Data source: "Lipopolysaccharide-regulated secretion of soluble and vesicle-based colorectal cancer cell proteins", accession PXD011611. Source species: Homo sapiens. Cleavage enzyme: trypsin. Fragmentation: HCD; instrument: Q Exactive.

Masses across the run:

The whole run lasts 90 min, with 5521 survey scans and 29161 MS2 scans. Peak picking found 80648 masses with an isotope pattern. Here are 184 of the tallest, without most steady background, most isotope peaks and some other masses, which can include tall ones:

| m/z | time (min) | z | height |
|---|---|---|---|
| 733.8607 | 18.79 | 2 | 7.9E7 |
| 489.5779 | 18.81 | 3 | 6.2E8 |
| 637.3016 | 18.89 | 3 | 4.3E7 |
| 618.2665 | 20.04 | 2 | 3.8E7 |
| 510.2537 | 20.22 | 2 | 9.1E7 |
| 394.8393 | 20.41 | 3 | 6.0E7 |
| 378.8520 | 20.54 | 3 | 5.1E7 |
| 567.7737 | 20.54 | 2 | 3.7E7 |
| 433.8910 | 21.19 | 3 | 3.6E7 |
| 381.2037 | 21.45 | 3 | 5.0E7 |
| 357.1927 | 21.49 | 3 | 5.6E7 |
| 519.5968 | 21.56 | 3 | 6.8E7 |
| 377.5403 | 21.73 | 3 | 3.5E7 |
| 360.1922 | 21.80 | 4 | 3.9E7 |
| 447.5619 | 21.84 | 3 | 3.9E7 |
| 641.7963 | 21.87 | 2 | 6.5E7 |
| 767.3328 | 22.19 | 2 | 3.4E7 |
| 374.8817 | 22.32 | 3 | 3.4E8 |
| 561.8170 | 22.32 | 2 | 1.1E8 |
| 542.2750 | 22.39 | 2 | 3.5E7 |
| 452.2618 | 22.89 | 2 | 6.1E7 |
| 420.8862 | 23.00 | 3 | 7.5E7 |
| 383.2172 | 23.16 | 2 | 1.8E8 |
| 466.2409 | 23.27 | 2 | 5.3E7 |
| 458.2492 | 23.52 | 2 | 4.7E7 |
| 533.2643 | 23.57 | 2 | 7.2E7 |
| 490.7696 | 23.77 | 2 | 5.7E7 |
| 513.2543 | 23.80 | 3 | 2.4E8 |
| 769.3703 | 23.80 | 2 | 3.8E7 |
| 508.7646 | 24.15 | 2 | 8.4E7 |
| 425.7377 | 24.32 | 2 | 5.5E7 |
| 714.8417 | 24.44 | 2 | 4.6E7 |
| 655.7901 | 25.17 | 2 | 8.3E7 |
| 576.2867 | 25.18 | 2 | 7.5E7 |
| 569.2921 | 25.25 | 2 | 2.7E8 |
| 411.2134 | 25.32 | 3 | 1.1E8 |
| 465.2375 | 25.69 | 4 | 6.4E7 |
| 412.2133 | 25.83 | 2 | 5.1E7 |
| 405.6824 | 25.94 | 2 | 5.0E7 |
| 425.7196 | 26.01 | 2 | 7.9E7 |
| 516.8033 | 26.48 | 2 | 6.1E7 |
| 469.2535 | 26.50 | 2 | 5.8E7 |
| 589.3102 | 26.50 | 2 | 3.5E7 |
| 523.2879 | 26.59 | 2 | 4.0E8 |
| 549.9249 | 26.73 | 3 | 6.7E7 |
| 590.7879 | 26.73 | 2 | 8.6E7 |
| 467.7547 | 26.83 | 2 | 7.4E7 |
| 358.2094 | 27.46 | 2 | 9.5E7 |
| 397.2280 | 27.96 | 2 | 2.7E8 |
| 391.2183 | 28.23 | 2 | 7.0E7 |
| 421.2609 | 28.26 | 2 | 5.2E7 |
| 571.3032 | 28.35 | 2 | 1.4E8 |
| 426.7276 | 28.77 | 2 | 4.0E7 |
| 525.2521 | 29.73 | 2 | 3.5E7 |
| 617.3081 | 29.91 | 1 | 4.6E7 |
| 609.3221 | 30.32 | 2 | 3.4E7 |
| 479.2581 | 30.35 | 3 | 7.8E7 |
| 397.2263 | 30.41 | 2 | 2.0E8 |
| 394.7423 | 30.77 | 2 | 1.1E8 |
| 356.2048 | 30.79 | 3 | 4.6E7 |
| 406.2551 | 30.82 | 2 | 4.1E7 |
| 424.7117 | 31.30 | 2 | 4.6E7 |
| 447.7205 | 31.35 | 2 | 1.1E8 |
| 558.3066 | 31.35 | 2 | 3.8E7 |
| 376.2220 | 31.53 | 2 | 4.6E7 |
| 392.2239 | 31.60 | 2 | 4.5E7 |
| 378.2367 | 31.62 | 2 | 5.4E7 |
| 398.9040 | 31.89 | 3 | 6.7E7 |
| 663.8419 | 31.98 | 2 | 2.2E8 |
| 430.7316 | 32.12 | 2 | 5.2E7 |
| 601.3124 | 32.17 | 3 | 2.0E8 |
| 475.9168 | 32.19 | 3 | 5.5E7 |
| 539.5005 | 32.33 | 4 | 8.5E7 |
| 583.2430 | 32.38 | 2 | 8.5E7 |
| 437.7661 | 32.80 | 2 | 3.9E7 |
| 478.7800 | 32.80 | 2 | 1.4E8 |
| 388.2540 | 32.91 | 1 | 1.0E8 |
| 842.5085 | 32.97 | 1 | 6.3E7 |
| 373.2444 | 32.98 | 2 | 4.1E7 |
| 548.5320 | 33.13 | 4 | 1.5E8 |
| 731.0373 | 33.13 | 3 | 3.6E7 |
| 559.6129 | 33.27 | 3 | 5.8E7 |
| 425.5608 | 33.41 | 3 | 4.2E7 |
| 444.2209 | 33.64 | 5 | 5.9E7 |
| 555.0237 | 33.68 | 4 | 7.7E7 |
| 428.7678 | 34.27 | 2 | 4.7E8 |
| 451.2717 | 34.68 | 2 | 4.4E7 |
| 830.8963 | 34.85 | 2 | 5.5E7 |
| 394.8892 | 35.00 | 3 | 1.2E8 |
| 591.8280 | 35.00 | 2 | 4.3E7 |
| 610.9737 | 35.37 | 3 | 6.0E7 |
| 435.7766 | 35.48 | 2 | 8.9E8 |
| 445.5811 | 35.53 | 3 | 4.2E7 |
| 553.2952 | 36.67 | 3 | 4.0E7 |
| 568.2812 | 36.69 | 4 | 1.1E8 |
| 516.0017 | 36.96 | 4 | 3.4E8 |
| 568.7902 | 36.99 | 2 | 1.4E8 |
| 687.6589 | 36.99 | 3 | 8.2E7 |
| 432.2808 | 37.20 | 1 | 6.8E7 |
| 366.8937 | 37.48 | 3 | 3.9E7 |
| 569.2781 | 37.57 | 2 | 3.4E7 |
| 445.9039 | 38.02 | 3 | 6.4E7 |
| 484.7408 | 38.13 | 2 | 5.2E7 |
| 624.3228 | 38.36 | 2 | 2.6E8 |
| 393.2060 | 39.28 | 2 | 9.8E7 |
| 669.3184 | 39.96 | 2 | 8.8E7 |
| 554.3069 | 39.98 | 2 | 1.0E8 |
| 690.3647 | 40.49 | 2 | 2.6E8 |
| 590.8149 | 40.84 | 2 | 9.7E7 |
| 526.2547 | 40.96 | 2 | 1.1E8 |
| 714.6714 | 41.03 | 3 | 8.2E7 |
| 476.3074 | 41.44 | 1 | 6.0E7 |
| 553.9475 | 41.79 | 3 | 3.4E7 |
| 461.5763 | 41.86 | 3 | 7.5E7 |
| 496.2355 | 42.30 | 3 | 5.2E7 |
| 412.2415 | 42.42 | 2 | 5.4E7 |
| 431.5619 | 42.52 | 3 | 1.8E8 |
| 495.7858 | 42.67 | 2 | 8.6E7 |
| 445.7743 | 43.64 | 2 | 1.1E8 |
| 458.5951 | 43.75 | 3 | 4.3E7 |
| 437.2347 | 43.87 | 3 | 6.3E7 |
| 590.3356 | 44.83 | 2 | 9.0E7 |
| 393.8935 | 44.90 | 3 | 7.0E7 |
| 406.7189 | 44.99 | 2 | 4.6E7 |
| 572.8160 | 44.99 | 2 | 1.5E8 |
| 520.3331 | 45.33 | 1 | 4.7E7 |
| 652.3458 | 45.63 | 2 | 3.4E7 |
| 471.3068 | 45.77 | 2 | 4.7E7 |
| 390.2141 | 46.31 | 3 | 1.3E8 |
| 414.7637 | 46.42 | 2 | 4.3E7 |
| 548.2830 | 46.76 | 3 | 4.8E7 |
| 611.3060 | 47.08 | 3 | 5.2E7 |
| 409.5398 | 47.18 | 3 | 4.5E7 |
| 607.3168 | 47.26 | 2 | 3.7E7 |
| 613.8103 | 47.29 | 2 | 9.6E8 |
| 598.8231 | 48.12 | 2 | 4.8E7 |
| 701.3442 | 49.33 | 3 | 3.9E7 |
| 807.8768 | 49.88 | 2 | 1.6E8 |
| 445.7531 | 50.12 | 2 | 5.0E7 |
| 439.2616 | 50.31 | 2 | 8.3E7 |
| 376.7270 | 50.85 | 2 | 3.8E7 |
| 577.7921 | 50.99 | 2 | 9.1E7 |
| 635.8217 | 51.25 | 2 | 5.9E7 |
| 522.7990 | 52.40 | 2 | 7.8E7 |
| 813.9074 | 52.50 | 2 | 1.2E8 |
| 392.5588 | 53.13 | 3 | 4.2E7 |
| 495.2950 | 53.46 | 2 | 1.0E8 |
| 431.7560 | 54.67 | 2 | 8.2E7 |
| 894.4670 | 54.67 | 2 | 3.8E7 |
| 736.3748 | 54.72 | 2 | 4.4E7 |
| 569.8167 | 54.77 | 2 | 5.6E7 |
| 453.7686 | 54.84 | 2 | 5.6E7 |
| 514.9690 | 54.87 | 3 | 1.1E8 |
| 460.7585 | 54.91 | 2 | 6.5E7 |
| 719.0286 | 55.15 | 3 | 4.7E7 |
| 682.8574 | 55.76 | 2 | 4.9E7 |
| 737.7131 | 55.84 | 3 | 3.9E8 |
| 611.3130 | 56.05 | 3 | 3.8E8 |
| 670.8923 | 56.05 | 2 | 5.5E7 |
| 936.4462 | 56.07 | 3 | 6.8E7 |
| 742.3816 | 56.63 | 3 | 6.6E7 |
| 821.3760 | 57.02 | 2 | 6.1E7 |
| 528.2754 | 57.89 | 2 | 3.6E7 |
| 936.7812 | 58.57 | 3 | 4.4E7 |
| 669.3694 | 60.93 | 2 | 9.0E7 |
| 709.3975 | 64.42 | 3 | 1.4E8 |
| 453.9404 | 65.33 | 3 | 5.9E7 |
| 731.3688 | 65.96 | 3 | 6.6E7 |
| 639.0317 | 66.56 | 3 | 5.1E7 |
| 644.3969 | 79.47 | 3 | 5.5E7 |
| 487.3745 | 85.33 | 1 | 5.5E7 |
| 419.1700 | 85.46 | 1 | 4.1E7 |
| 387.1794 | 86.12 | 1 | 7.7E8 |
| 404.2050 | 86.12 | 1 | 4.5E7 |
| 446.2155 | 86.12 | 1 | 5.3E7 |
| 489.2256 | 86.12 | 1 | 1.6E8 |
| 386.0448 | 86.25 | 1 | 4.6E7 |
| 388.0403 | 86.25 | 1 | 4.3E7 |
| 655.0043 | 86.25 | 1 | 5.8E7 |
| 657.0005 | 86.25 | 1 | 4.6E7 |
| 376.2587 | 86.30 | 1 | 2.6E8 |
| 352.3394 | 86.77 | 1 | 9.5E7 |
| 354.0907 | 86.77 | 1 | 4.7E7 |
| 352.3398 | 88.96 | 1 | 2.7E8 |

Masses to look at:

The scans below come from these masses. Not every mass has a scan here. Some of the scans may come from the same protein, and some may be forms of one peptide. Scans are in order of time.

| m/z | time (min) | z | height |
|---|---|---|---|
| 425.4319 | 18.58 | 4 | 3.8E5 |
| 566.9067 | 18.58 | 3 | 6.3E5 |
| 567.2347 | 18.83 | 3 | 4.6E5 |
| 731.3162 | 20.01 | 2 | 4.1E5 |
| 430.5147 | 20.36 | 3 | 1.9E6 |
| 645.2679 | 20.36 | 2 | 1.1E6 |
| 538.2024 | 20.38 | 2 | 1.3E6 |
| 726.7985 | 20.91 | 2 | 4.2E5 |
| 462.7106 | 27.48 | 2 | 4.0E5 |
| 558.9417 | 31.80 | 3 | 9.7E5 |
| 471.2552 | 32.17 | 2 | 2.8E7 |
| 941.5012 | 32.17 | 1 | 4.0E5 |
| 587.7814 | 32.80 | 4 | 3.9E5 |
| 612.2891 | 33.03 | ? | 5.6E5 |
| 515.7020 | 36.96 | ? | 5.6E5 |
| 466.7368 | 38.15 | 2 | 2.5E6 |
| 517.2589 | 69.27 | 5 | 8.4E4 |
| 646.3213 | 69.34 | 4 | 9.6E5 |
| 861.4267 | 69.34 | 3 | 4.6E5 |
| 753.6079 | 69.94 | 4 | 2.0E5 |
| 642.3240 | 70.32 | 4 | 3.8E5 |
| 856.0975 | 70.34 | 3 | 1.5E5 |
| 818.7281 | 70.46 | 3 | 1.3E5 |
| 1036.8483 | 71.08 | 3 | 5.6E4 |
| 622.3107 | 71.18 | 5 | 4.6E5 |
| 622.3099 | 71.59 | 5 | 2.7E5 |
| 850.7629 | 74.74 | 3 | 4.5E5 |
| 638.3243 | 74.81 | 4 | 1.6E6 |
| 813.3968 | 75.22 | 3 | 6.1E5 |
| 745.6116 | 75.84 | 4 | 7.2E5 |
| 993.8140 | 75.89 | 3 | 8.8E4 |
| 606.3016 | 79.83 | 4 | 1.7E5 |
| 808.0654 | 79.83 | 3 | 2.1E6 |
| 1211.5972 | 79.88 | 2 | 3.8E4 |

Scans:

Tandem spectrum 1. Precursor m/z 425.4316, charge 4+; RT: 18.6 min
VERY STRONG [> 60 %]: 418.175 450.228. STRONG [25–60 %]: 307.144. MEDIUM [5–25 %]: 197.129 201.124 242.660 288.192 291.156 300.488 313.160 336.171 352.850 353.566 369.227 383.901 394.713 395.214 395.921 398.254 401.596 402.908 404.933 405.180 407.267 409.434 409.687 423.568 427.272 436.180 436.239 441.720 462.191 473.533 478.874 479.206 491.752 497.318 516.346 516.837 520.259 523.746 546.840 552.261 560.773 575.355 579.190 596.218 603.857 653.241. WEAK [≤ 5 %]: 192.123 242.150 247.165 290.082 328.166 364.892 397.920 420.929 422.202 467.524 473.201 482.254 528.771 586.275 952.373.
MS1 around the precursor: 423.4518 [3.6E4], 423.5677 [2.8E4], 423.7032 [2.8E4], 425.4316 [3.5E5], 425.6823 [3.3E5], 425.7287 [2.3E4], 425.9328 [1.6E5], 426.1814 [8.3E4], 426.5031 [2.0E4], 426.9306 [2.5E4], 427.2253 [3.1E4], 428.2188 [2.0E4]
Assigned peaks: 450.23 -> b7(2+), 418.18 -> y3-18, 307.14 -> y2, 523.75 -> b8(2+), 552.26 -> b9(2+), 596.22 -> y4, 653.24 -> y5, 409.69 -> parent-64(4+) M+1, 201.12 -> b2, 579.19 -> y4-17, 441.72 -> b7-17(2+), 300.49 -> b7(3+), 409.43 -> parent-64(4+), 462.19 -> y10(3+), 290.08 -> int(C(+57.02)E), 420.93 -> parent-18(4+)
Peptide call: SLNHRYQM(+15.99)GC(+57.02)EC(+57.02)K
ID confidence: very likely
Protein: Metalloproteinase inhibitor 2 (TIMP2, P16035)

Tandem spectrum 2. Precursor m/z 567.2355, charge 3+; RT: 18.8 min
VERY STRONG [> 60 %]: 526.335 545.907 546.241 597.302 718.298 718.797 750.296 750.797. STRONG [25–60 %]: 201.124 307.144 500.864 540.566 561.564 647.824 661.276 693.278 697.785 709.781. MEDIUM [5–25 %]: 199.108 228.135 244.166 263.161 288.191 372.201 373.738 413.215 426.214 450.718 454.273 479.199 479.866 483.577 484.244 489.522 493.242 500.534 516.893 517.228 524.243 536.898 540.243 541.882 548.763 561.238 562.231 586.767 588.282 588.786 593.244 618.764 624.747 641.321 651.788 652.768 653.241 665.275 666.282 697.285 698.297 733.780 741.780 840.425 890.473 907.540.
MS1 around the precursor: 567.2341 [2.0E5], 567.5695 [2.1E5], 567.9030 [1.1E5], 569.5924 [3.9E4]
Relative to scan 1, this peptide measures about 0.99 Da heavier. Shared peaks include scan 1's b2, y2 and y5. Shifted by that mass, divided by the ion's charge: scan 1's b7(2+) to 450.72, b8(2+) to 524.24.
Assigned peaks: 546.24 -> parent-64(3+) M+1, 750.80 -> y11(2+) M+1, 750.30 -> y11(2+), 545.91 -> parent-64(3+), 718.80 -> y11-64(2+) M+1, 718.30 -> y11-64(2+), 307.14 -> y2, 661.28 -> y10-64(2+), 693.28 -> y10(2+), 561.56 -> parent-17(3+), 201.12 -> b2, 697.79 -> b11(2+) M+1, 500.86 -> y11(3+) M+1, 653.24 -> y5, 500.53 -> y11(3+), 524.24 -> b8(2+), 697.29 -> b11(2+), 741.78 -> y11-17(2+), 561.24 -> parent-18(3+), 450.72 -> b7(2+), 624.75 -> y9(2+)
Peptide call: SLNHRYQ(+0.98)M(+15.99)GC(+57.02)EC(+57.02)K
ID confidence: very likely
Protein: Metalloproteinase inhibitor 2 (TIMP2, P16035)

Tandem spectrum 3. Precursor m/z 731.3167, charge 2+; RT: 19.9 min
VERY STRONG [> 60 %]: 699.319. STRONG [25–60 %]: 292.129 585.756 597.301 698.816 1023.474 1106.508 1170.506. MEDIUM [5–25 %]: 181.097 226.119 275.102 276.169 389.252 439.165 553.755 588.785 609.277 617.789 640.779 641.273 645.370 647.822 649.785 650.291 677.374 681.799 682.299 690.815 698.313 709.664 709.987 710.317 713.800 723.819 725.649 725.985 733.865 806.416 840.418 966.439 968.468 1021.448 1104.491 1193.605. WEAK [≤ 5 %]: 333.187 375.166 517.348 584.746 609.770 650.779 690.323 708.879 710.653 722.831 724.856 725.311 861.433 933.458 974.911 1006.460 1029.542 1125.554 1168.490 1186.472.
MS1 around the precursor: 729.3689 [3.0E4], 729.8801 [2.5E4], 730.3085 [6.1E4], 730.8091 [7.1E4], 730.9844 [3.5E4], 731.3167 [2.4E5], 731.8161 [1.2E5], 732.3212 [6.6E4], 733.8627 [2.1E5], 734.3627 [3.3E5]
Assigned peaks: 699.32 -> parent-64(2+), 1023.47 -> y8, 292.13 -> b2, 1170.51 -> y9, 585.76 -> y9(2+), 1106.51 -> y9-64, 641.27 -> y10-17(2+), 389.25 -> y3, 553.76 -> y9-64(2+), 276.17 -> y2, 640.78 -> y10-18(2+), 275.10 -> b2-17, 650.29 -> y10(2+) M+1, 677.37 -> y5, 806.42 -> y6, 649.79 -> y10(2+), 966.44 -> y7, 439.17 -> b3, 617.79 -> y10-64(2+), 375.17 -> b3-64, 517.35 -> y4, 1186.47 -> b9, 1006.46 -> y8-17
Peptide call: YQM(+15.99)GC(+57.02)EC(+57.02)KITR
ID confidence: near certain
Protein: Metalloproteinase inhibitor 2 (TIMP2, P16035)

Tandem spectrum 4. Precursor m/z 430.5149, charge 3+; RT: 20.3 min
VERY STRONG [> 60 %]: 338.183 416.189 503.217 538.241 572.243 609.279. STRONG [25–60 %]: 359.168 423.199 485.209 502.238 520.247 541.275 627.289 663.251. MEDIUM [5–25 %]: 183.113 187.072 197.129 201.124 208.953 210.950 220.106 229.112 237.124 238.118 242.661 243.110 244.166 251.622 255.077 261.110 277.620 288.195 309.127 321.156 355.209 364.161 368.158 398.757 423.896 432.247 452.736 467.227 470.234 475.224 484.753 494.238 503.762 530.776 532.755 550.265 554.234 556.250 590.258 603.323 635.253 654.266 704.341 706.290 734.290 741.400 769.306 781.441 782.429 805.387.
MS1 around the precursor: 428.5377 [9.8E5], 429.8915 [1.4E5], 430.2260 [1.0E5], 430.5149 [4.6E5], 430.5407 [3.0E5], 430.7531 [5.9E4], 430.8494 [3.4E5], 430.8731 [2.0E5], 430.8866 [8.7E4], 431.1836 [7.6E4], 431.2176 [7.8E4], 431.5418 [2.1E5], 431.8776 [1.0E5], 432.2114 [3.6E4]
Assigned peaks: 538.24 -> y3-18, 338.18 -> y2, 503.22 -> b5, 416.19 -> b4, 609.28 -> y4-18, 485.21 -> b5-18, 663.25 -> b6, 627.29 -> y4, 359.17 -> b3, 475.22 -> a5, 556.25 -> y3, 635.25 -> a6, 706.29 -> a7, 734.29 -> b7, 321.16 -> y2-17, 243.11 -> b5-18(2+)
Peptide call: RSDGSC(+57.02)AW(+31.99)YR
ID confidence: very likely
Protein: Metalloproteinase inhibitor 2 (TIMP2, P16035)

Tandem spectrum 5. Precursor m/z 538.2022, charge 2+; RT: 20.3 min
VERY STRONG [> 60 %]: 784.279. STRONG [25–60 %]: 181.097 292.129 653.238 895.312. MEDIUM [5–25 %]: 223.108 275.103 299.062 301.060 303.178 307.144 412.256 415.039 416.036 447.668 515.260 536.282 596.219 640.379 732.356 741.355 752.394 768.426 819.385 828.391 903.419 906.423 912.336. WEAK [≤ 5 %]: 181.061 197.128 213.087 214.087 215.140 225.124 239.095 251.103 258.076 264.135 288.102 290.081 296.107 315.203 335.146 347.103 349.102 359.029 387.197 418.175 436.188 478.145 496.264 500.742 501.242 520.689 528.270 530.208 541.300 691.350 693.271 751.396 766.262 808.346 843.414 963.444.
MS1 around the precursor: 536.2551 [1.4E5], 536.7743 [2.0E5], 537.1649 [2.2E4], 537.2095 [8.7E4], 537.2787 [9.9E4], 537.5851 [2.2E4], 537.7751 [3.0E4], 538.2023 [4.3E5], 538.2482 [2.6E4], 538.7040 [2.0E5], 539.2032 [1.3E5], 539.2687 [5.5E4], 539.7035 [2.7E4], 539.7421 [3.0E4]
Compared with scan 1, the neutral mass is about 623.31 Da lighter. The peaks in common include scan 1's y2, y4 and y5.
Assigned peaks: 784.28 -> y6, 653.24 -> y5, 292.13 -> b2, 895.31 -> y7-17, 307.14 -> y2, 275.10 -> b2-17, 447.67 -> y7-18(2+), 596.22 -> y4, 912.34 -> y7, 418.18 -> y3-18, 436.19 -> y3, 349.10 -> int(MGC(+57.02)), 290.08 -> int(C(+57.02)E), 347.10 -> int(GC(+57.02)E), 264.14 -> a2, 478.15 -> int(MGC(+57.02)E), 766.26 -> y6-18
Peptide call: YQMGC(+57.02)EC(+57.02)K
ID confidence: near certain
Protein: Metalloproteinase inhibitor 2 (TIMP2, P16035)

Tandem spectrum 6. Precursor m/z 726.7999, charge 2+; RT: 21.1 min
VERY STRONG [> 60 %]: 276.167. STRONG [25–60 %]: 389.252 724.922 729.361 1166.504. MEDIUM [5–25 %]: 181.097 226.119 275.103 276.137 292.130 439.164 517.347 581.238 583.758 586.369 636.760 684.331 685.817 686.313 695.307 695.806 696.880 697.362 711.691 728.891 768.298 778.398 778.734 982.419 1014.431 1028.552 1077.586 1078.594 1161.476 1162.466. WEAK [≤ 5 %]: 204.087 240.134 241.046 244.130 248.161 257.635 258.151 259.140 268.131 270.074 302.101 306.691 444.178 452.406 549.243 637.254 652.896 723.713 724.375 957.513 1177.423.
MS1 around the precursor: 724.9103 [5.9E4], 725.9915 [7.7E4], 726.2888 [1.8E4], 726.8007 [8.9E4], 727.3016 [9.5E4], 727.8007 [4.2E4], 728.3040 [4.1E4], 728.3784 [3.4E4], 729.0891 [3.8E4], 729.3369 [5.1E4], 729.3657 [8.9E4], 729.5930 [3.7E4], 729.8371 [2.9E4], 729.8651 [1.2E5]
Compared with scan 3, the neutral mass is about 9.03 Da lighter. The peaks in common include that scan's b2, b3, y2, y3 and y4. Shifted by that mass, divided by the ion's charge: scan 3's b9 to 1177.42, y8 to 1014.43, y9 to 1161.48, y9(2+) to 581.24.
Assigned peaks: 276.17 -> y2, 389.25 -> y3, 292.13 -> b2, 517.35 -> y4, 1014.43 -> y8, 439.16 -> b3, 1161.48 -> y9, 275.10 -> b2-17, 581.24 -> y9(2+), 636.76 -> y10-17(2+), 1177.42 -> b9, 549.24 -> y9-64(2+), 259.14 -> y2-17
Peptide call: YQM(+15.99)GC(+47.98)EC(+57.02)KITR
ID confidence: very likely
Protein: Metalloproteinase inhibitor 2 (TIMP2, P16035)

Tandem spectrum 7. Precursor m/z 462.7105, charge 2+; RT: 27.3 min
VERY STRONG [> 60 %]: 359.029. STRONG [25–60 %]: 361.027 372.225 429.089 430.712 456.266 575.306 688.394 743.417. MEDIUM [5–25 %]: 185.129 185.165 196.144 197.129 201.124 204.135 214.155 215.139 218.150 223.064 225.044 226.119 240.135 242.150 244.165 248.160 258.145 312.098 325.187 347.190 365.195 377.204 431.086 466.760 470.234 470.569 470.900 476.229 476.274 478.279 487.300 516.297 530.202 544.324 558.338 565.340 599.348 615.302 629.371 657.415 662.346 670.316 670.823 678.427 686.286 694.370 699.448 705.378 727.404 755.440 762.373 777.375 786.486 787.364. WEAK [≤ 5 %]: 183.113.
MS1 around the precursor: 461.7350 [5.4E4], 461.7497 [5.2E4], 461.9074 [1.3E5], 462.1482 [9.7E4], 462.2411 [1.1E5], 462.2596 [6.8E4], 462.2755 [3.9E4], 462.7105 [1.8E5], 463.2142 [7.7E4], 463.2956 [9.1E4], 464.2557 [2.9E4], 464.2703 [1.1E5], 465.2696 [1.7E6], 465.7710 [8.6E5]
Assigned peaks: 430.71 -> parent-64(2+), 377.20 -> y3, 530.20 -> b4-18, 258.15 -> y2-18, 662.35 -> y5, 777.38 -> y6, 476.27 -> y4
Peptide call: M(+15.99)DWVTEK
ID confidence: very likely
Protein: Metalloproteinase inhibitor 2 (TIMP2, P16035)

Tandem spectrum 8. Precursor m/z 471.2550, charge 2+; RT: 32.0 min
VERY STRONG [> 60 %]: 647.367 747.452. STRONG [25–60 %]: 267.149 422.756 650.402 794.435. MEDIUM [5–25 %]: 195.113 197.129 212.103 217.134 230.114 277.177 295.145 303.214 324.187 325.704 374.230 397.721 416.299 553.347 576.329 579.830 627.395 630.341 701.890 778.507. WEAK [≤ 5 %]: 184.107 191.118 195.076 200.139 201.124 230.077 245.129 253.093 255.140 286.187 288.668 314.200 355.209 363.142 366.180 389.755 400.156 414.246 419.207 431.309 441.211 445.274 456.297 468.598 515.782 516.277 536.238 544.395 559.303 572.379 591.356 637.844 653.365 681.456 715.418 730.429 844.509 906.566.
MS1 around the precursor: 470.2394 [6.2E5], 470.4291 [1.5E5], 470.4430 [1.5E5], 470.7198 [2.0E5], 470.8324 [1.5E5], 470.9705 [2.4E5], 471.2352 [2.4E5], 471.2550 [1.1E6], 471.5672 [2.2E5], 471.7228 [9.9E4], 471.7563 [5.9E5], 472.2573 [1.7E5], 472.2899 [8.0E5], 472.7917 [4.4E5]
Assigned peaks: 647.37 -> y5, 267.15 -> a2, 794.44 -> y6, 576.33 -> y4, 295.15 -> b2, 397.72 -> y6(2+), 324.19 -> y5(2+), 416.30 -> y3, 303.21 -> y2, 630.34 -> y5-17, 288.67 -> y4(2+), 366.18 -> b3, 286.19 -> y2-17, 559.30 -> y4-17
Peptide call: FFAC(+57.02)IKR
ID confidence: near certain
Protein: Metalloproteinase inhibitor 2 (TIMP2, P16035)
Looks chimeric with: TQPNLDNC(+57.02)PFHDQPHLKRK (5+, m/z 469.84): 230.11 -> b2, 431.31 -> y3, 441.21 -> b4, 544.40 -> y4, 681.46 -> y5, 778.51 -> y6, 906.57 -> y7

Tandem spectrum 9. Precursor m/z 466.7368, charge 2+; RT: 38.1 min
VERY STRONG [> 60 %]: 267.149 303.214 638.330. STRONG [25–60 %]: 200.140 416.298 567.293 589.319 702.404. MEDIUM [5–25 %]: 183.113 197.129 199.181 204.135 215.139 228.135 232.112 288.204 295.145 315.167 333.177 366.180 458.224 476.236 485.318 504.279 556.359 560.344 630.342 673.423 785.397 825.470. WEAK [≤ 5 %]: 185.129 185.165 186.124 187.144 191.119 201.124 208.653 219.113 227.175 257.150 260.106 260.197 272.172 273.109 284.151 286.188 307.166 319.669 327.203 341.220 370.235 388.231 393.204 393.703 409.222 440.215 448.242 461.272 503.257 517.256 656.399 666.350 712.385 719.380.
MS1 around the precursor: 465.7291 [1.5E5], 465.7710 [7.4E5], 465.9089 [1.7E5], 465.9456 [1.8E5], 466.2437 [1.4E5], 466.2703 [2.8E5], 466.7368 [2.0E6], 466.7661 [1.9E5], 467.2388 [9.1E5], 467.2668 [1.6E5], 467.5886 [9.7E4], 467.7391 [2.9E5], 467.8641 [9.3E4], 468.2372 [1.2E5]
Compared with scan 8, the neutral mass is about 9.04 Da lighter. The peaks in common include scan 8's b2, b3, y2 and y3. Shifted by that mass, divided by the ion's charge: scan 8's y4 to 567.29, y4(2+) to 284.15, y5 to 638.33, y5(2+) to 319.67, y6 to 785.40.
Assigned peaks: 303.21 -> y2, 267.15 -> a2, 638.33 -> y5, 416.30 -> y3, 567.29 -> y4, 295.15 -> b2, 785.40 -> y6, 366.18 -> b3, 458.22 -> parent-17(2+), 191.12 -> int(FA-28), 284.15 -> y4(2+), 319.67 -> y5(2+), 286.19 -> y2-17, 219.11 -> int(FA), 393.20 -> y6(2+)
Peptide call: FFAC(+47.98)IKR
ID confidence: very likely
Protein: Metalloproteinase inhibitor 2 (TIMP2, P16035)

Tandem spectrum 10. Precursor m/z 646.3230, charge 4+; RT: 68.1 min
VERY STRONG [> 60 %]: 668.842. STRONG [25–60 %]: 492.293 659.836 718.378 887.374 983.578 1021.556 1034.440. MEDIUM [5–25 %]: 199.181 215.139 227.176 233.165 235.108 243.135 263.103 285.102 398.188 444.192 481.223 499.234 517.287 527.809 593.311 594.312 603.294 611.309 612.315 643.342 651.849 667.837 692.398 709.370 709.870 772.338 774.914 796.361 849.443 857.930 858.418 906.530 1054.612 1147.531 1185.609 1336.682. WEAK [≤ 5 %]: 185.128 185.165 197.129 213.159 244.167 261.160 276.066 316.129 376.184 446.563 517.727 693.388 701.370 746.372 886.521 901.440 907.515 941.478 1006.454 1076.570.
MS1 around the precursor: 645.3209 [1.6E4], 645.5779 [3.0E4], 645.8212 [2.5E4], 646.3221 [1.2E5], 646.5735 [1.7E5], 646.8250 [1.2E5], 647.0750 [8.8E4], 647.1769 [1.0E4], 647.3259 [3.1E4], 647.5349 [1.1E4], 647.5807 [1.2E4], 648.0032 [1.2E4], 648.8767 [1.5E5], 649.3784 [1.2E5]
Assigned peaks: 668.84 -> y11(2+), 887.37 -> b7, 659.84 -> y11-18(2+), 1034.44 -> b8, 718.38 -> y12(2+), 1021.56 -> y9, 612.32 -> b5, 594.31 -> b5-18, 906.53 -> y8, 499.23 -> b4, 692.40 -> y6, 398.19 -> b3, 1336.68 -> y11, 215.14 -> int(IT), 1147.53 -> b9, 709.87 -> y12-17(2+), 709.37 -> y12-18(2+), 481.22 -> b4-18, 285.10 -> b2, 235.11 -> int(DF-28), 233.17 -> int(FI-28), 611.31 -> y10-18(2+), 444.19 -> b7(2+), 774.91 -> y13(2+), 263.10 -> int(DF), 772.34 -> b6, 261.16 -> int(FI), 185.17 -> int(IV-28), 1006.45 -> a8, 276.07 -> int(C(+57.02)D), 197.13 -> int(VP), 213.16 -> int(IV), 517.73 -> b8(2+), 316.13 -> int(PW(+31.99))
Peptide call: M(+15.99)HITLC(+57.02)DFIVPW(+31.99)DTLSTTQKK
ID confidence: very likely
Protein: Metalloproteinase inhibitor 2 (TIMP2, P16035)

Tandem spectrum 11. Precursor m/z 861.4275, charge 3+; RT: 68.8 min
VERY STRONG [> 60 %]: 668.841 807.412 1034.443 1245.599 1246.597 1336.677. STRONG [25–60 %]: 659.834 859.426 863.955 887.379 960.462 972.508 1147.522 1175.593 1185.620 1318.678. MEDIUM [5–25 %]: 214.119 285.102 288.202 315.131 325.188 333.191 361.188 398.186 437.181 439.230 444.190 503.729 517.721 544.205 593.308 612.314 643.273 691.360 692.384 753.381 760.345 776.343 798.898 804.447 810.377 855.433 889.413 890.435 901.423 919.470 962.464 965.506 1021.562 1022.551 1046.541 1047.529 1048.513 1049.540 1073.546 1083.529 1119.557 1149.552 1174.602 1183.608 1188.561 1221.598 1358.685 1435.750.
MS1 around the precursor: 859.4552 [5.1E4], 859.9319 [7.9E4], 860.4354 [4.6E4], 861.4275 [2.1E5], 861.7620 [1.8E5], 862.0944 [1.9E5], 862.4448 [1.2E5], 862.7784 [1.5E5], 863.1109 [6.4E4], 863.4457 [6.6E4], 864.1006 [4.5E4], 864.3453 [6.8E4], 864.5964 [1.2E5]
The same neutral mass as scan 10, in a different charge state. The peaks in common include scan 10's b7(2+), b8, b8(2+), b9, y6, y9, y11 and y11(2+).
Assigned peaks: 1246.60 -> b10, 1336.68 -> y11, 1034.44 -> b8, 668.84 -> y11(2+), 1147.52 -> b9, 887.38 -> b7, 1318.68 -> y11-18, 659.83 -> y11-18(2+), 1021.56 -> y9, 517.72 -> b8(2+), 889.41 -> b14(2+), 692.38 -> y6, 855.43 -> parent-18(3+), 1083.53 -> b9-64, 285.10 -> b2, 1435.75 -> y12, 1221.60 -> y10-18, 612.31 -> b5, 398.19 -> b3, 444.19 -> b7(2+)
Peptide call: M(+15.99)HITLC(+57.02)DFIVPW(+31.99)DTLSTTQKK
ID confidence: very likely
Protein: Metalloproteinase inhibitor 2 (TIMP2, P16035)

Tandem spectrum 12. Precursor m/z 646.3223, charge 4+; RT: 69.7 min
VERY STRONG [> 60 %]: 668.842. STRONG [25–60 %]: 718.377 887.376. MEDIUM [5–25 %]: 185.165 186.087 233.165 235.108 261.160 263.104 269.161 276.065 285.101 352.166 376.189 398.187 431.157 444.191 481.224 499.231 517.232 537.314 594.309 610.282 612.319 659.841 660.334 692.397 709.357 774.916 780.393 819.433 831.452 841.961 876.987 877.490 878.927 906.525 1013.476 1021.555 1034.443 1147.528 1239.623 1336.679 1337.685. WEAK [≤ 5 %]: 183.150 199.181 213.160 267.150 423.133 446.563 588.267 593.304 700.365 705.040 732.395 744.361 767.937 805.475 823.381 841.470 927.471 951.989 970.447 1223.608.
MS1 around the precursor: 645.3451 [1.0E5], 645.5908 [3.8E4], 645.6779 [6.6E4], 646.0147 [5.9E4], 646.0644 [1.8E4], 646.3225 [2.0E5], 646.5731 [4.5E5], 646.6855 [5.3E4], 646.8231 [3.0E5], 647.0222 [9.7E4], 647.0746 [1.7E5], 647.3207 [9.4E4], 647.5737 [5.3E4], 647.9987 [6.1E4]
The same neutral mass as scan 11, in a different charge state. Recurring here: that scan's b7, b7(2+), b8, b9, y6, y9, y11 and y11(2+).
Assigned peaks: 668.84 -> y11(2+), 718.38 -> y12(2+), 887.38 -> b7, 1034.44 -> b8, 1337.69 -> y11 M+1, 1336.68 -> y11, 612.32 -> b5, 499.23 -> b4, 692.40 -> y6, 594.31 -> b5-18, 1021.56 -> y9, 398.19 -> b3, 660.33 -> y11-17(2+), 659.84 -> y11-18(2+), 261.16 -> int(FI), 481.22 -> b4-18, 774.92 -> y13(2+), 376.19 -> int(DFI), 263.10 -> int(DF), 906.53 -> y8, 269.16 -> y7(3+), 285.10 -> b2, 235.11 -> int(DF-28), 1147.53 -> b9, 1239.62 -> y10, 185.17 -> int(IV-28), 276.07 -> int(C(+57.02)D), 444.19 -> b7(2+), 233.17 -> int(FI-28), 431.16 -> int(PW(+31.99)D), 823.38 -> b7-64, 213.16 -> int(IV), 805.48 -> y7, 423.13 -> int(C(+57.02)DF), 970.45 -> b8-64
Peptide call: M(+15.99)HITLC(+57.02)DFIVPW(+31.99)DTLSTTQKK
ID confidence: very likely
Protein: Metalloproteinase inhibitor 2 (TIMP2, P16035)

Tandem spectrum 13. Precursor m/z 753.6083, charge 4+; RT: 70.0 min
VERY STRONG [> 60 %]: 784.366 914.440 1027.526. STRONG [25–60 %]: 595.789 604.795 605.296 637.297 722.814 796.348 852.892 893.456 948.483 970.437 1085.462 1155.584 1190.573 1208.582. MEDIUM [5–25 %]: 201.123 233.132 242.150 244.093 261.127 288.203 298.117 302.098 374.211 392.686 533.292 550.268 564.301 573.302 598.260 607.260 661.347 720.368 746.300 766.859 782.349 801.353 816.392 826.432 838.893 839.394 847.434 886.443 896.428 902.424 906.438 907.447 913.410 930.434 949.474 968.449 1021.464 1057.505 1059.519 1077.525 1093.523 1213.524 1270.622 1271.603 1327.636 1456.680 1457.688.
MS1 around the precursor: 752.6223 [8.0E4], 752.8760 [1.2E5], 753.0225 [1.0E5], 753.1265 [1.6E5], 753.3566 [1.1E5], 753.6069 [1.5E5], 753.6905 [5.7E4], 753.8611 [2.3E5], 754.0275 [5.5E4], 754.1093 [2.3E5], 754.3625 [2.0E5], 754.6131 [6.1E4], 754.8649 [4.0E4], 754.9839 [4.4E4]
Assigned peaks: 796.35 -> b14(2+), 852.89 -> b15(2+), 893.46 -> y8, 722.81 -> b13(2+), 595.79 -> y10-18(2+), 605.30 -> y10(2+) M+1, 604.80 -> y10(2+), 1208.58 -> y10, 1190.57 -> y10-18, 902.42 -> b16(2+), 564.30 -> y5, 1093.52 -> y9-18, 302.10 -> int(EGD)
Peptide call: AEGDGKM(+15.99)HITLC(+57.02)DFIVPW(+31.99)DTLSTTQK
ID confidence: toss-up
Protein: Metalloproteinase inhibitor 2 (TIMP2, P16035), if the peptide is right

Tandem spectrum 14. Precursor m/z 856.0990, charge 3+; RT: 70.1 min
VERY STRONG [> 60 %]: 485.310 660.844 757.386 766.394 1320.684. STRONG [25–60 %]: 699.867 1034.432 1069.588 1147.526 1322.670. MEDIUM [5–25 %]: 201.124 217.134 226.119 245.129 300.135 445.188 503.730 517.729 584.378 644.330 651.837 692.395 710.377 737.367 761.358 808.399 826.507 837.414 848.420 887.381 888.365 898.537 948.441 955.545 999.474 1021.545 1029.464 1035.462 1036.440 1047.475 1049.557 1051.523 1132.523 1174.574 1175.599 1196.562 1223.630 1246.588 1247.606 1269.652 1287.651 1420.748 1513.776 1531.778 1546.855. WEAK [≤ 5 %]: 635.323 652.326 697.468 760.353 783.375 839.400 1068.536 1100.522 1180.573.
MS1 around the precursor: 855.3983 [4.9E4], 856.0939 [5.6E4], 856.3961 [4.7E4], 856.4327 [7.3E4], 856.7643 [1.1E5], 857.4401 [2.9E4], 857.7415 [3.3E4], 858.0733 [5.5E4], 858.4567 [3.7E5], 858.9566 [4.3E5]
Assigned peaks: 1320.68 -> y11, 660.84 -> y11(2+), 1147.53 -> b9, 1034.43 -> b8, 1246.59 -> b10, 887.38 -> b7, 710.38 -> y12(2+), 517.73 -> b8(2+), 692.40 -> y6, 1021.55 -> y9, 651.84 -> y11-18(2+), 1223.63 -> y10, 652.33 -> y11-17(2+)
Peptide call: M(+15.99)HITLC(+57.02)DFIVPW(+15.99)DTLSTTQKK
ID confidence: toss-up
Protein: Metalloproteinase inhibitor 2 (TIMP2, P16035), if the peptide is right

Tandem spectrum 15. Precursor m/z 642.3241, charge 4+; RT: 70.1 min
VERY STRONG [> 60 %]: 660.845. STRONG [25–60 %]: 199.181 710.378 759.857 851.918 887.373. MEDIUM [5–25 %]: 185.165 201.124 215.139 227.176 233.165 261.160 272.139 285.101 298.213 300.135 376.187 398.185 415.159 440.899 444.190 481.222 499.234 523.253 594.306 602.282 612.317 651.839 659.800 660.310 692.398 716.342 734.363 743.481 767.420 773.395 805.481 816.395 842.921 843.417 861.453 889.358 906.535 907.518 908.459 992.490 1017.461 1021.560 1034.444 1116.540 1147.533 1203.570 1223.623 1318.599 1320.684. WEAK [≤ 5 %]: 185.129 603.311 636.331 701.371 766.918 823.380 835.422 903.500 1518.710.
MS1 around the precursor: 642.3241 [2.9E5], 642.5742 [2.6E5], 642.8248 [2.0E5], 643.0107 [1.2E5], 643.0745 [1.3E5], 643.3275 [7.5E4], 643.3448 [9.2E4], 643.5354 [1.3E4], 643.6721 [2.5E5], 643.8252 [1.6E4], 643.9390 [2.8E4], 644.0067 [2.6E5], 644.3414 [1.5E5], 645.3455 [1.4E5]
Compared with scan 12, this peptide measures about 15.99 Da lighter. Shared peaks include that scan's b7, b7(2+), b8, b9, y6, y7, y8 and y9. Shifted by that mass, divided by the ion's charge: that scan's y10 to 1223.62, y11 to 1320.68, y11(2+) to 660.85, y12(2+) to 710.38, y13(2+) to 766.92.
Assigned peaks: 660.85 -> y11(2+), 710.38 -> y12(2+), 887.37 -> b7, 1034.44 -> b8, 1320.68 -> y11, 1021.56 -> y9, 612.32 -> b5, 692.40 -> y6, 499.23 -> b4, 300.14 -> int(PW(+15.99)), 594.31 -> b5-18, 215.14 -> int(IT), 1147.53 -> b9, 651.84 -> y11-18(2+), 906.54 -> y8, 1223.62 -> y10, 398.19 -> b3, 444.19 -> b7(2+), 440.90 -> y11(3+), 285.10 -> b2, 415.16 -> int(PW(+15.99)D), 767.42 -> y13(2+) M+1, 201.12 -> int(LS), 481.22 -> b4-18, 261.16 -> int(FI), 376.19 -> int(DFI), 233.17 -> int(FI-28), 805.48 -> y7, 272.14 -> int(PW(+15.99)-28), 823.38 -> b7-64, 603.31 -> y10-18(2+), 701.37 -> y12-18(2+), 766.92 -> y13(2+)
Peptide call: M(+15.99)HITLC(+57.02)DFIVPW(+15.99)DTLSTTQKK
ID confidence: very likely
Protein: Metalloproteinase inhibitor 2 (TIMP2, P16035)

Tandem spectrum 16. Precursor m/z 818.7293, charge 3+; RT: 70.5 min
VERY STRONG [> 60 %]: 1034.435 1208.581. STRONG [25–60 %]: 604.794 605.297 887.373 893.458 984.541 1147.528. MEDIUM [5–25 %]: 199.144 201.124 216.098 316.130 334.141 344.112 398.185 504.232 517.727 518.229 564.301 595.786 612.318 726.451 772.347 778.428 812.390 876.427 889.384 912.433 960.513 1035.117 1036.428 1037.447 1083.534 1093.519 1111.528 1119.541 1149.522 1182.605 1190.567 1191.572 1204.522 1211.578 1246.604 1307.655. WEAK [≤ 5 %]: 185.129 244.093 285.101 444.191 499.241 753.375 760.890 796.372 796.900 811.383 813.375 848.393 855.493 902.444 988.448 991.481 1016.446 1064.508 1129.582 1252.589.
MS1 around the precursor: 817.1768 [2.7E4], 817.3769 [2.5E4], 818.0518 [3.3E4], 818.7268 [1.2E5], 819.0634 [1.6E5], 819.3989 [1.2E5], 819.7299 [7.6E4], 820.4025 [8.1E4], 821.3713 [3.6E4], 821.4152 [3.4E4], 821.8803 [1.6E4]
Compared with scan 12, the neutral mass is about 128.09 Da lighter. Recurring here: scan 12's b2, b3, b5, b7, b7(2+), b8 and b9. Moved by the same mass: that scan's y6 to 564.30 (y5 here), y8 to 778.43 (y7 here), y9 to 893.46 (y8 here), y10 to 1111.53 (y9 here), y11 to 1208.58 (y10 here).
Assigned peaks: 1208.58 -> y10, 1034.44 -> b8, 605.30 -> y10(2+) M+1, 893.46 -> y8, 1147.53 -> b9, 604.79 -> y10(2+), 887.37 -> b7, 1246.60 -> b10, 316.13 -> int(PW(+31.99)), 1191.57 -> y10-18 M+1, 1093.52 -> y9-18, 1111.53 -> y9, 595.79 -> y10-18(2+), 564.30 -> y5, 1182.61 -> b10-64, 1083.53 -> b9-64, 1190.57 -> y10-18, 1307.66 -> y11, 772.35 -> b6, 612.32 -> b5, 201.12 -> int(LS), 517.73 -> b8(2+), 778.43 -> y7, 398.19 -> b3, 876.43 -> y8-17, 444.19 -> b7(2+), 1016.45 -> b8-18, 285.10 -> b2
Peptide call: M(+15.99)HITLC(+57.02)DFIVPW(+31.99)DTLSTTQK
ID confidence: very likely
Protein: Metalloproteinase inhibitor 2 (TIMP2, P16035)

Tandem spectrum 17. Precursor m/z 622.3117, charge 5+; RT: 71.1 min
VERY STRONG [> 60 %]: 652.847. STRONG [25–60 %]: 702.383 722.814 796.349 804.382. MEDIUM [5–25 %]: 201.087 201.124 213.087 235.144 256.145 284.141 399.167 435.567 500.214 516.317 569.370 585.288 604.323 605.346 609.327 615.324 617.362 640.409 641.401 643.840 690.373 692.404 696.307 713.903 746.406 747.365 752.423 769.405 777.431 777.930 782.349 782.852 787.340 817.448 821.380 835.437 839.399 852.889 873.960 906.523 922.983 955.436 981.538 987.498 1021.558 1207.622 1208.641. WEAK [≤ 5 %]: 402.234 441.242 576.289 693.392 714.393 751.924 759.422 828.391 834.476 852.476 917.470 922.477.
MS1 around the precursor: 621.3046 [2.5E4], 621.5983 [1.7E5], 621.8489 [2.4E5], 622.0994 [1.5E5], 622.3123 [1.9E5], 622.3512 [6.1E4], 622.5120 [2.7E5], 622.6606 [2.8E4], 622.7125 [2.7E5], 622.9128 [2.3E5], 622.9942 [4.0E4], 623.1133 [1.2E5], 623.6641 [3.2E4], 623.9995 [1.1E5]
Against scan 15, this peptide measures about 541.25 Da heavier. The peaks in common include scan 15's y6, y8 and y9.
Assigned peaks: 652.85 -> y11(2+), 722.81 -> b13(2+), 796.35 -> b14(2+), 702.38 -> y12(2+), 1021.56 -> y9, 852.89 -> b15(2+), 435.57 -> y11(3+), 692.40 -> y6, 604.32 -> y10(2+), 399.17 -> int(PWD), 284.14 -> int(PW), 906.52 -> y8, 1207.62 -> y10, 201.09 -> b2, 201.12 -> int(LS), 256.15 -> int(PW-28), 643.84 -> y11-18(2+), 787.34 -> b14-18(2+), 500.21 -> int(PWDT), 955.44 -> b9, 585.29 -> b11(2+), 576.29 -> b11-18(2+)
Peptide call: AEGDGKM(+15.99)HITLC(+57.02)DFIVPWDTLSTTQKK
ID confidence: very likely
Protein: Metalloproteinase inhibitor 2 (TIMP2, P16035)

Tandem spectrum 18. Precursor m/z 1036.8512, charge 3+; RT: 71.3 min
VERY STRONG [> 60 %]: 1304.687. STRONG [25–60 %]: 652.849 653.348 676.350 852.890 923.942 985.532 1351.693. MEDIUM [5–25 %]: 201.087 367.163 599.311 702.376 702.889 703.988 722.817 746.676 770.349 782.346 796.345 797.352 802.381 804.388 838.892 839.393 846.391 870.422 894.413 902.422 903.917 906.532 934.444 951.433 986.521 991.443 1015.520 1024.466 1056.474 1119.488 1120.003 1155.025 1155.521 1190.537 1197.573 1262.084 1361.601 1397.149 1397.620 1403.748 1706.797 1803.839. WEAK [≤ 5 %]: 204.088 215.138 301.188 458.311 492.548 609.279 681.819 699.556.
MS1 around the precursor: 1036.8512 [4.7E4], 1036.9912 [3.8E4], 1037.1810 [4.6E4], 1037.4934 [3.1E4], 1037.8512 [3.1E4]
Assigned peaks: 1304.69 -> y11, 653.35 -> y11(2+) M+1, 652.85 -> y11(2+), 852.89 -> b15(2+), 1403.75 -> y12, 902.42 -> b16(2+), 796.35 -> b14(2+), 1803.84 -> b16, 722.82 -> b13(2+), 201.09 -> b2, 702.38 -> y12(2+), 906.53 -> y8, 1056.47 -> b10
Peptide call: AEGDGKM(+15.99)HITLC(+57.02)DFIVPWDTLSTTQKK at M+1
ID confidence: very likely
Protein: Metalloproteinase inhibitor 2 (TIMP2, P16035)

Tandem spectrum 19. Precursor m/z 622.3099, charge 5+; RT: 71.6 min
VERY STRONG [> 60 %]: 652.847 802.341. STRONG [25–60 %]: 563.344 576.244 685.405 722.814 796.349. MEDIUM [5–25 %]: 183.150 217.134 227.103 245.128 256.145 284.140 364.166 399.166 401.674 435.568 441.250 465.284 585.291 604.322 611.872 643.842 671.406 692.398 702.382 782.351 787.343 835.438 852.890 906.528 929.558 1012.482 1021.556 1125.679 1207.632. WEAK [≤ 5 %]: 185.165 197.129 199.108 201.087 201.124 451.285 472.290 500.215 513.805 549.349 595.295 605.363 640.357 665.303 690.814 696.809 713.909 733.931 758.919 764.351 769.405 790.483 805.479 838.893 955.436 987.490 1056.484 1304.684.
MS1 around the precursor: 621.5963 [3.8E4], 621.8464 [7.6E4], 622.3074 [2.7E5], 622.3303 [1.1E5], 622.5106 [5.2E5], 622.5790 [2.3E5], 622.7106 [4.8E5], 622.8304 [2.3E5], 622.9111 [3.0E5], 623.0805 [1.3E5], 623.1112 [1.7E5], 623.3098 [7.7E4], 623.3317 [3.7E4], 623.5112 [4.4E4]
Same precursor as scan 17. Shared peaks include scan 17's y6, y8, y9, y10, y10(2+), y11(2+), y11(3+) and y12(2+).
Assigned peaks: 652.85 -> y11(2+), 722.81 -> b13(2+), 796.35 -> b14(2+), 702.38 -> y12(2+), 1021.56 -> y9, 852.89 -> b15(2+), 435.57 -> y11(3+), 692.40 -> y6, 465.28 -> int(HITL), 906.53 -> y8, 284.14 -> int(PW), 1207.63 -> y10, 399.17 -> int(PWD), 256.15 -> int(PW-28), 604.32 -> y10(2+), 643.84 -> y11-18(2+), 585.29 -> b11(2+), 787.34 -> b14-18(2+), 201.09 -> b2, 805.48 -> y7, 605.36 -> y5, 197.13 -> int(VP), 1304.68 -> y11, 955.44 -> b9, 665.30 -> b12(2+), 500.22 -> int(PWDT), 758.92 -> y13(2+), 201.12 -> int(LS), 1056.48 -> b10
Peptide call: AEGDGKM(+15.99)HITLC(+57.02)DFIVPWDTLSTTQKK
ID confidence: near certain
Protein: Metalloproteinase inhibitor 2 (TIMP2, P16035)

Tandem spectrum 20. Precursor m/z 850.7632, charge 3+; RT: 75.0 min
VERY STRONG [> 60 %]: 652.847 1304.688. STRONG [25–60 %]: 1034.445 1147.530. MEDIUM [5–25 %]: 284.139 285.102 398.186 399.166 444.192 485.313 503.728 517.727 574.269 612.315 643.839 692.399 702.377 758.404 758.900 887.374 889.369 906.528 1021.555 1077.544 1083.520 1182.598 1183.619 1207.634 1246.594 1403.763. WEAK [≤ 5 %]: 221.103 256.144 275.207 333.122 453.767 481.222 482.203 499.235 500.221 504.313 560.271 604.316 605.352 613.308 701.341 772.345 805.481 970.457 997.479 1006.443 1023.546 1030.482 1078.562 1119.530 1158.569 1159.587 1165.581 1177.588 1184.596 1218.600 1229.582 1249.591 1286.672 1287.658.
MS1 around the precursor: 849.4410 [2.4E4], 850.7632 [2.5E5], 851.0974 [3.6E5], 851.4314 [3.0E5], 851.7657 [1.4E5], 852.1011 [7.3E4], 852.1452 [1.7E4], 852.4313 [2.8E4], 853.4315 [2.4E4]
Relative to scan 15, this peptide measures about 16.00 Da lighter. The peaks in common include scan 15's b7, b7(2+), b8, b9, y6, y7, y8 and y9. Shifted by that mass, divided by the ion's charge: scan 15's y10 to 1207.63, y11 to 1304.69, y11(2+) to 652.85, y12(2+) to 702.38.
Assigned peaks: 1304.69 -> y11, 652.85 -> y11(2+), 1034.45 -> b8, 1147.53 -> b9, 1246.59 -> b10, 887.37 -> b7, 1021.56 -> y9, 1207.63 -> y10, 517.73 -> b8(2+), 1403.76 -> y12, 692.40 -> y6, 906.53 -> y8, 702.38 -> y12(2+), 398.19 -> b3, 399.17 -> int(PWD), 285.10 -> b2, 1182.60 -> b10-64, 444.19 -> b7(2+), 284.14 -> int(PW), 643.84 -> y11-18(2+), 574.27 -> b9(2+), 612.32 -> b5, 805.48 -> y7, 256.14 -> int(PW-28), 1286.67 -> y11-18, 1287.66 -> y11-17, 1119.53 -> a9, 499.24 -> b4, 221.10 -> b2-64, 772.35 -> b6, 604.32 -> y10(2+), 275.21 -> y2, 504.31 -> y4, 453.77 -> y8(2+), 481.22 -> b4-18, 1218.60 -> a10
Peptide call: M(+15.99)HITLC(+57.02)DFIVPWDTLSTTQKK
ID confidence: near certain
Protein: Metalloproteinase inhibitor 2 (TIMP2, P16035)

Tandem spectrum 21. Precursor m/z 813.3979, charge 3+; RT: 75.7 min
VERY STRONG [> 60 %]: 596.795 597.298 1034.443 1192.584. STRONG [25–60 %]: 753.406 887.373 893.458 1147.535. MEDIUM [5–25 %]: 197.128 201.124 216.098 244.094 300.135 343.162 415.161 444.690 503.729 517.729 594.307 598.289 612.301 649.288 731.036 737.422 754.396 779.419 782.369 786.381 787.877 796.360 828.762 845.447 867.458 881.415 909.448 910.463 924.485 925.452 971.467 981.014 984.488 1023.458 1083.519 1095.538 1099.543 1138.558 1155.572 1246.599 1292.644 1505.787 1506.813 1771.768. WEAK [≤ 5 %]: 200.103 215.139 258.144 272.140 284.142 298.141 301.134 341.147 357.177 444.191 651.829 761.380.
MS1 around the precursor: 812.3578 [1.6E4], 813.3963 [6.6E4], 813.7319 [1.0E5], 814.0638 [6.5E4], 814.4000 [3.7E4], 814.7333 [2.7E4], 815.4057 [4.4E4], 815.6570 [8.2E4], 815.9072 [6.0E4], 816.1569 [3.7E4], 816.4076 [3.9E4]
Assigned peaks: 1192.58 -> y10, 597.30 -> y10(2+) M+1, 596.80 -> y10(2+), 1034.44 -> b8, 887.37 -> b7, 1147.54 -> b9, 893.46 -> y8, 1246.60 -> b10, 415.16 -> int(PW(+15.99)D), 517.73 -> b8(2+), 594.31 -> b5-18, 1095.54 -> y9, 201.12 -> int(LS), 300.14 -> int(PW(+15.99)), 197.13 -> int(VP), 272.14 -> int(PW(+15.99)-28), 215.14 -> int(IT), 258.14 -> y2-17, 444.19 -> b7(2+)
Peptide call: M(+15.99)HITLC(+57.02)DFIVPW(+15.99)DTLSTTQK
ID confidence: long shot
Protein: Metalloproteinase inhibitor 2 (TIMP2, P16035), if the peptide is right

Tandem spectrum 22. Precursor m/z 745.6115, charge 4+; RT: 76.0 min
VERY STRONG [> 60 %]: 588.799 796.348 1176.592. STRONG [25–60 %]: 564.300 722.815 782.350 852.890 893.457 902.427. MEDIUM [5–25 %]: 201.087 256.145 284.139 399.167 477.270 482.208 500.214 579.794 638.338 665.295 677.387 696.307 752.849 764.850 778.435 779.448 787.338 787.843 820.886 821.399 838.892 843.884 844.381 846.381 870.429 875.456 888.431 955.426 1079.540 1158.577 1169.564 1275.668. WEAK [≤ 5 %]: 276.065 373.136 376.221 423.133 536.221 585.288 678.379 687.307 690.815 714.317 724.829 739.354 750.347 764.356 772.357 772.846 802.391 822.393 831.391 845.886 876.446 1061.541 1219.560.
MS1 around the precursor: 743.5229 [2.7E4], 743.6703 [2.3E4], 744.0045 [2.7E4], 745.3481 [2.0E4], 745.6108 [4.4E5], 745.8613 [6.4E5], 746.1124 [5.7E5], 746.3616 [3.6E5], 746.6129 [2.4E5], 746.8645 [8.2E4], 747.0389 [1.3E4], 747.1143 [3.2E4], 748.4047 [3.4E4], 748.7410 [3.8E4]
Against scan 19, the neutral mass is about 128.10 Da lighter. Shared peaks include scan 19's b2, b9, b11(2+), b12(2+), b13(2+), b14(2+) and b15(2+). Shifted by that mass: scan 19's y5 to 477.27 (y4 here), y6 to 564.30 (y5 here), y7 to 677.39 (y6 here), y8 to 778.44 (y7 here), y9 to 893.46 (y8 here).
Assigned peaks: 1176.59 -> y10, 588.80 -> y10(2+), 796.35 -> b14(2+), 893.46 -> y8, 852.89 -> b15(2+), 722.82 -> b13(2+), 902.43 -> b16(2+), 564.30 -> y5, 1079.54 -> y9, 399.17 -> int(PWD), 778.44 -> y7, 284.14 -> int(PW), 256.15 -> int(PW-28), 677.39 -> y6, 787.84 -> b14-17(2+), 638.34 -> y11(2+), 579.79 -> y10-18(2+), 482.21 -> b13(3+), 477.27 -> y4, 844.38 -> b15-17(2+), 500.21 -> int(PWDT), 1158.58 -> y10-18, 955.43 -> b9, 665.30 -> b12(2+), 201.09 -> b2, 1275.67 -> y11, 875.46 -> y8-18, 787.34 -> b14-18(2+), 843.88 -> b15-18(2+), 1169.56 -> b11, 373.14 -> b4, 376.22 -> y3, 876.45 -> y8-17, 276.07 -> int(C(+57.02)D), 423.13 -> int(C(+57.02)DF), 585.29 -> b11(2+), 536.22 -> int(LC(+57.02)DF), 1061.54 -> y9-18
Peptide call: AEGDGKM(+15.99)HITLC(+57.02)DFIVPWDTLSTTQK
ID confidence: near certain
Protein: Metalloproteinase inhibitor 2 (TIMP2, P16035)

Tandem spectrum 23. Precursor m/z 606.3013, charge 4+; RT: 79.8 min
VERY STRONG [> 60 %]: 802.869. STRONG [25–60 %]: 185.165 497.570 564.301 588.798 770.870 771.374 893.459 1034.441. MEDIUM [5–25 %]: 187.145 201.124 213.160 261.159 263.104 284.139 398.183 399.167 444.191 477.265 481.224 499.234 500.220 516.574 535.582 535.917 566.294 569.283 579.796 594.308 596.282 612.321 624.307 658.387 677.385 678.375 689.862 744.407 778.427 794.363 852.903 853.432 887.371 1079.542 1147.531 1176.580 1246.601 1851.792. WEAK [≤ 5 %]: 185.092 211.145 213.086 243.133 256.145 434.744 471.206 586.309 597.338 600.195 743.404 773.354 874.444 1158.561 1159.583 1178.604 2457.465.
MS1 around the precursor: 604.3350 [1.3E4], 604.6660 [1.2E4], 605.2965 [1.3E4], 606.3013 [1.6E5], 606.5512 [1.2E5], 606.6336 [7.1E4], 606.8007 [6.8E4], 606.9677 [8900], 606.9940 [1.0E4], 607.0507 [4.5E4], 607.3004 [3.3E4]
Compared with scan 16, the neutral mass is about 31.99 Da lighter. Shared peaks include scan 16's b7, b7(2+), b8, b9, b10, y5, y7 and y8. Moved by the same mass, divided by the ion's charge: scan 16's y9 to 1079.54, y10 to 1176.58, y10(2+) to 588.80.
Assigned peaks: 564.30 -> y5, 588.80 -> y10(2+), 1034.44 -> b8, 893.46 -> y8, 887.37 -> b7, 399.17 -> int(PWD), 1176.58 -> y10, 1246.60 -> b10, 594.31 -> b5-18, 499.23 -> b4, 579.80 -> y10-18(2+), 444.19 -> b7(2+), 1147.53 -> b9, 398.18 -> b3, 778.43 -> y7, 477.27 -> y4, 612.32 -> b5, 1079.54 -> y9, 677.39 -> y6, 481.22 -> b4-18, 1159.58 -> y10-17, 1158.56 -> y10-18
Peptide call: M(+15.99)HITLC(+57.02)DFIVPWDTLSTTQK
ID confidence: near certain
Protein: Metalloproteinase inhibitor 2 (TIMP2, P16035)

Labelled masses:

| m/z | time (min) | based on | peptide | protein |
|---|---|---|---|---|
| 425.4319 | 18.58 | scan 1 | SLNHRYQM(+15.99)GC(+57.02)EC(+57.02)K | TIMP2 |
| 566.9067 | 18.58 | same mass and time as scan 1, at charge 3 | SLNHRYQM(+15.99)GC(+57.02)EC(+57.02)K | TIMP2 |
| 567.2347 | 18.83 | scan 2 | SLNHRYQ(+0.98)M(+15.99)GC(+57.02)EC(+57.02)K | TIMP2 |
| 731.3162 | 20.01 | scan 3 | YQM(+15.99)GC(+57.02)EC(+57.02)KITR | TIMP2 |
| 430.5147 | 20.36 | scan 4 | RSDGSC(+57.02)AW(+31.99)YR | TIMP2 |
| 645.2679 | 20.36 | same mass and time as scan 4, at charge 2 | RSDGSC(+57.02)AW(+31.99)YR | TIMP2 |
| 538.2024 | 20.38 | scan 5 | YQMGC(+57.02)EC(+57.02)K | TIMP2 |
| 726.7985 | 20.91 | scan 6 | YQM(+15.99)GC(+47.98)EC(+57.02)KITR | TIMP2 |
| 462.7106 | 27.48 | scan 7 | M(+15.99)DWVTEK | TIMP2 |
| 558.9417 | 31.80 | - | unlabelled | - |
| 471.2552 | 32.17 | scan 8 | FFAC(+57.02)IKR | TIMP2 |
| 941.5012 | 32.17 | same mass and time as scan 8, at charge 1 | FFAC(+57.02)IKR | TIMP2 |
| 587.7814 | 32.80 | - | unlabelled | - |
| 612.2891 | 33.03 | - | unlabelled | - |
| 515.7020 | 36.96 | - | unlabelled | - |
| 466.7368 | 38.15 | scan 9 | FFAC(+47.98)IKR | TIMP2 |
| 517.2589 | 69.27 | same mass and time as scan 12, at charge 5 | M(+15.99)HITLC(+57.02)DFIVPW(+31.99)DTLSTTQKK | TIMP2 |
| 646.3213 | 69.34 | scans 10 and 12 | M(+15.99)HITLC(+57.02)DFIVPW(+31.99)DTLSTTQKK | TIMP2 |
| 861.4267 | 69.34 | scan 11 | M(+15.99)HITLC(+57.02)DFIVPW(+31.99)DTLSTTQKK | TIMP2 |
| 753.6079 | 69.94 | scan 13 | AEGDGKM(+15.99)HITLC(+57.02)DFIVPW(+31.99)DTLSTTQK (only a guess) | TIMP2, if the peptide is right |
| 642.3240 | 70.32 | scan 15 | M(+15.99)HITLC(+57.02)DFIVPW(+15.99)DTLSTTQKK | TIMP2 |
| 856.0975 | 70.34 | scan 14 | M(+15.99)HITLC(+57.02)DFIVPW(+15.99)DTLSTTQKK (only a guess) | TIMP2, if the peptide is right |
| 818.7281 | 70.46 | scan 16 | M(+15.99)HITLC(+57.02)DFIVPW(+31.99)DTLSTTQK | TIMP2 |
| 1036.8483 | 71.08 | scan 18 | AEGDGKM(+15.99)HITLC(+57.02)DFIVPWDTLSTTQKK at M+1 | TIMP2 |
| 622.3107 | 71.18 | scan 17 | AEGDGKM(+15.99)HITLC(+57.02)DFIVPWDTLSTTQKK | TIMP2 |
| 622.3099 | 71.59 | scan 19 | AEGDGKM(+15.99)HITLC(+57.02)DFIVPWDTLSTTQKK | TIMP2 |
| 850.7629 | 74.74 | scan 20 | M(+15.99)HITLC(+57.02)DFIVPWDTLSTTQKK | TIMP2 |
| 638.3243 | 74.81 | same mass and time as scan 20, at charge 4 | M(+15.99)HITLC(+57.02)DFIVPWDTLSTTQKK | TIMP2 |
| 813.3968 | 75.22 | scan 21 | M(+15.99)HITLC(+57.02)DFIVPW(+15.99)DTLSTTQK (only a guess) | TIMP2, if the peptide is right |
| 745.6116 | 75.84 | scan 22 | AEGDGKM(+15.99)HITLC(+57.02)DFIVPWDTLSTTQK | TIMP2 |
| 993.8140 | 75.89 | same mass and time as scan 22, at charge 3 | AEGDGKM(+15.99)HITLC(+57.02)DFIVPWDTLSTTQK | TIMP2 |
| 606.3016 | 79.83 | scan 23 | M(+15.99)HITLC(+57.02)DFIVPWDTLSTTQK | TIMP2 |
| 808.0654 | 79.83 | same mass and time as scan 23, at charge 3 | M(+15.99)HITLC(+57.02)DFIVPWDTLSTTQK | TIMP2 |
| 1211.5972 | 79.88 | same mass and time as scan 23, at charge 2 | M(+15.99)HITLC(+57.02)DFIVPWDTLSTTQK | TIMP2 |

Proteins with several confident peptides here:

- Scans 1, 2, 3, 4, 5, 6, 7, 8, 9, 10, 11, 12, 15, 16, 17, 18, 19, 20, 22 and 23: 10 peptides of Metalloproteinase inhibitor 2 (TIMP2, P16035). These scans cover residues 116-158, 175-181 and 190-205 of its 220 residues. Scans 13, 14 and 21 may belong here too.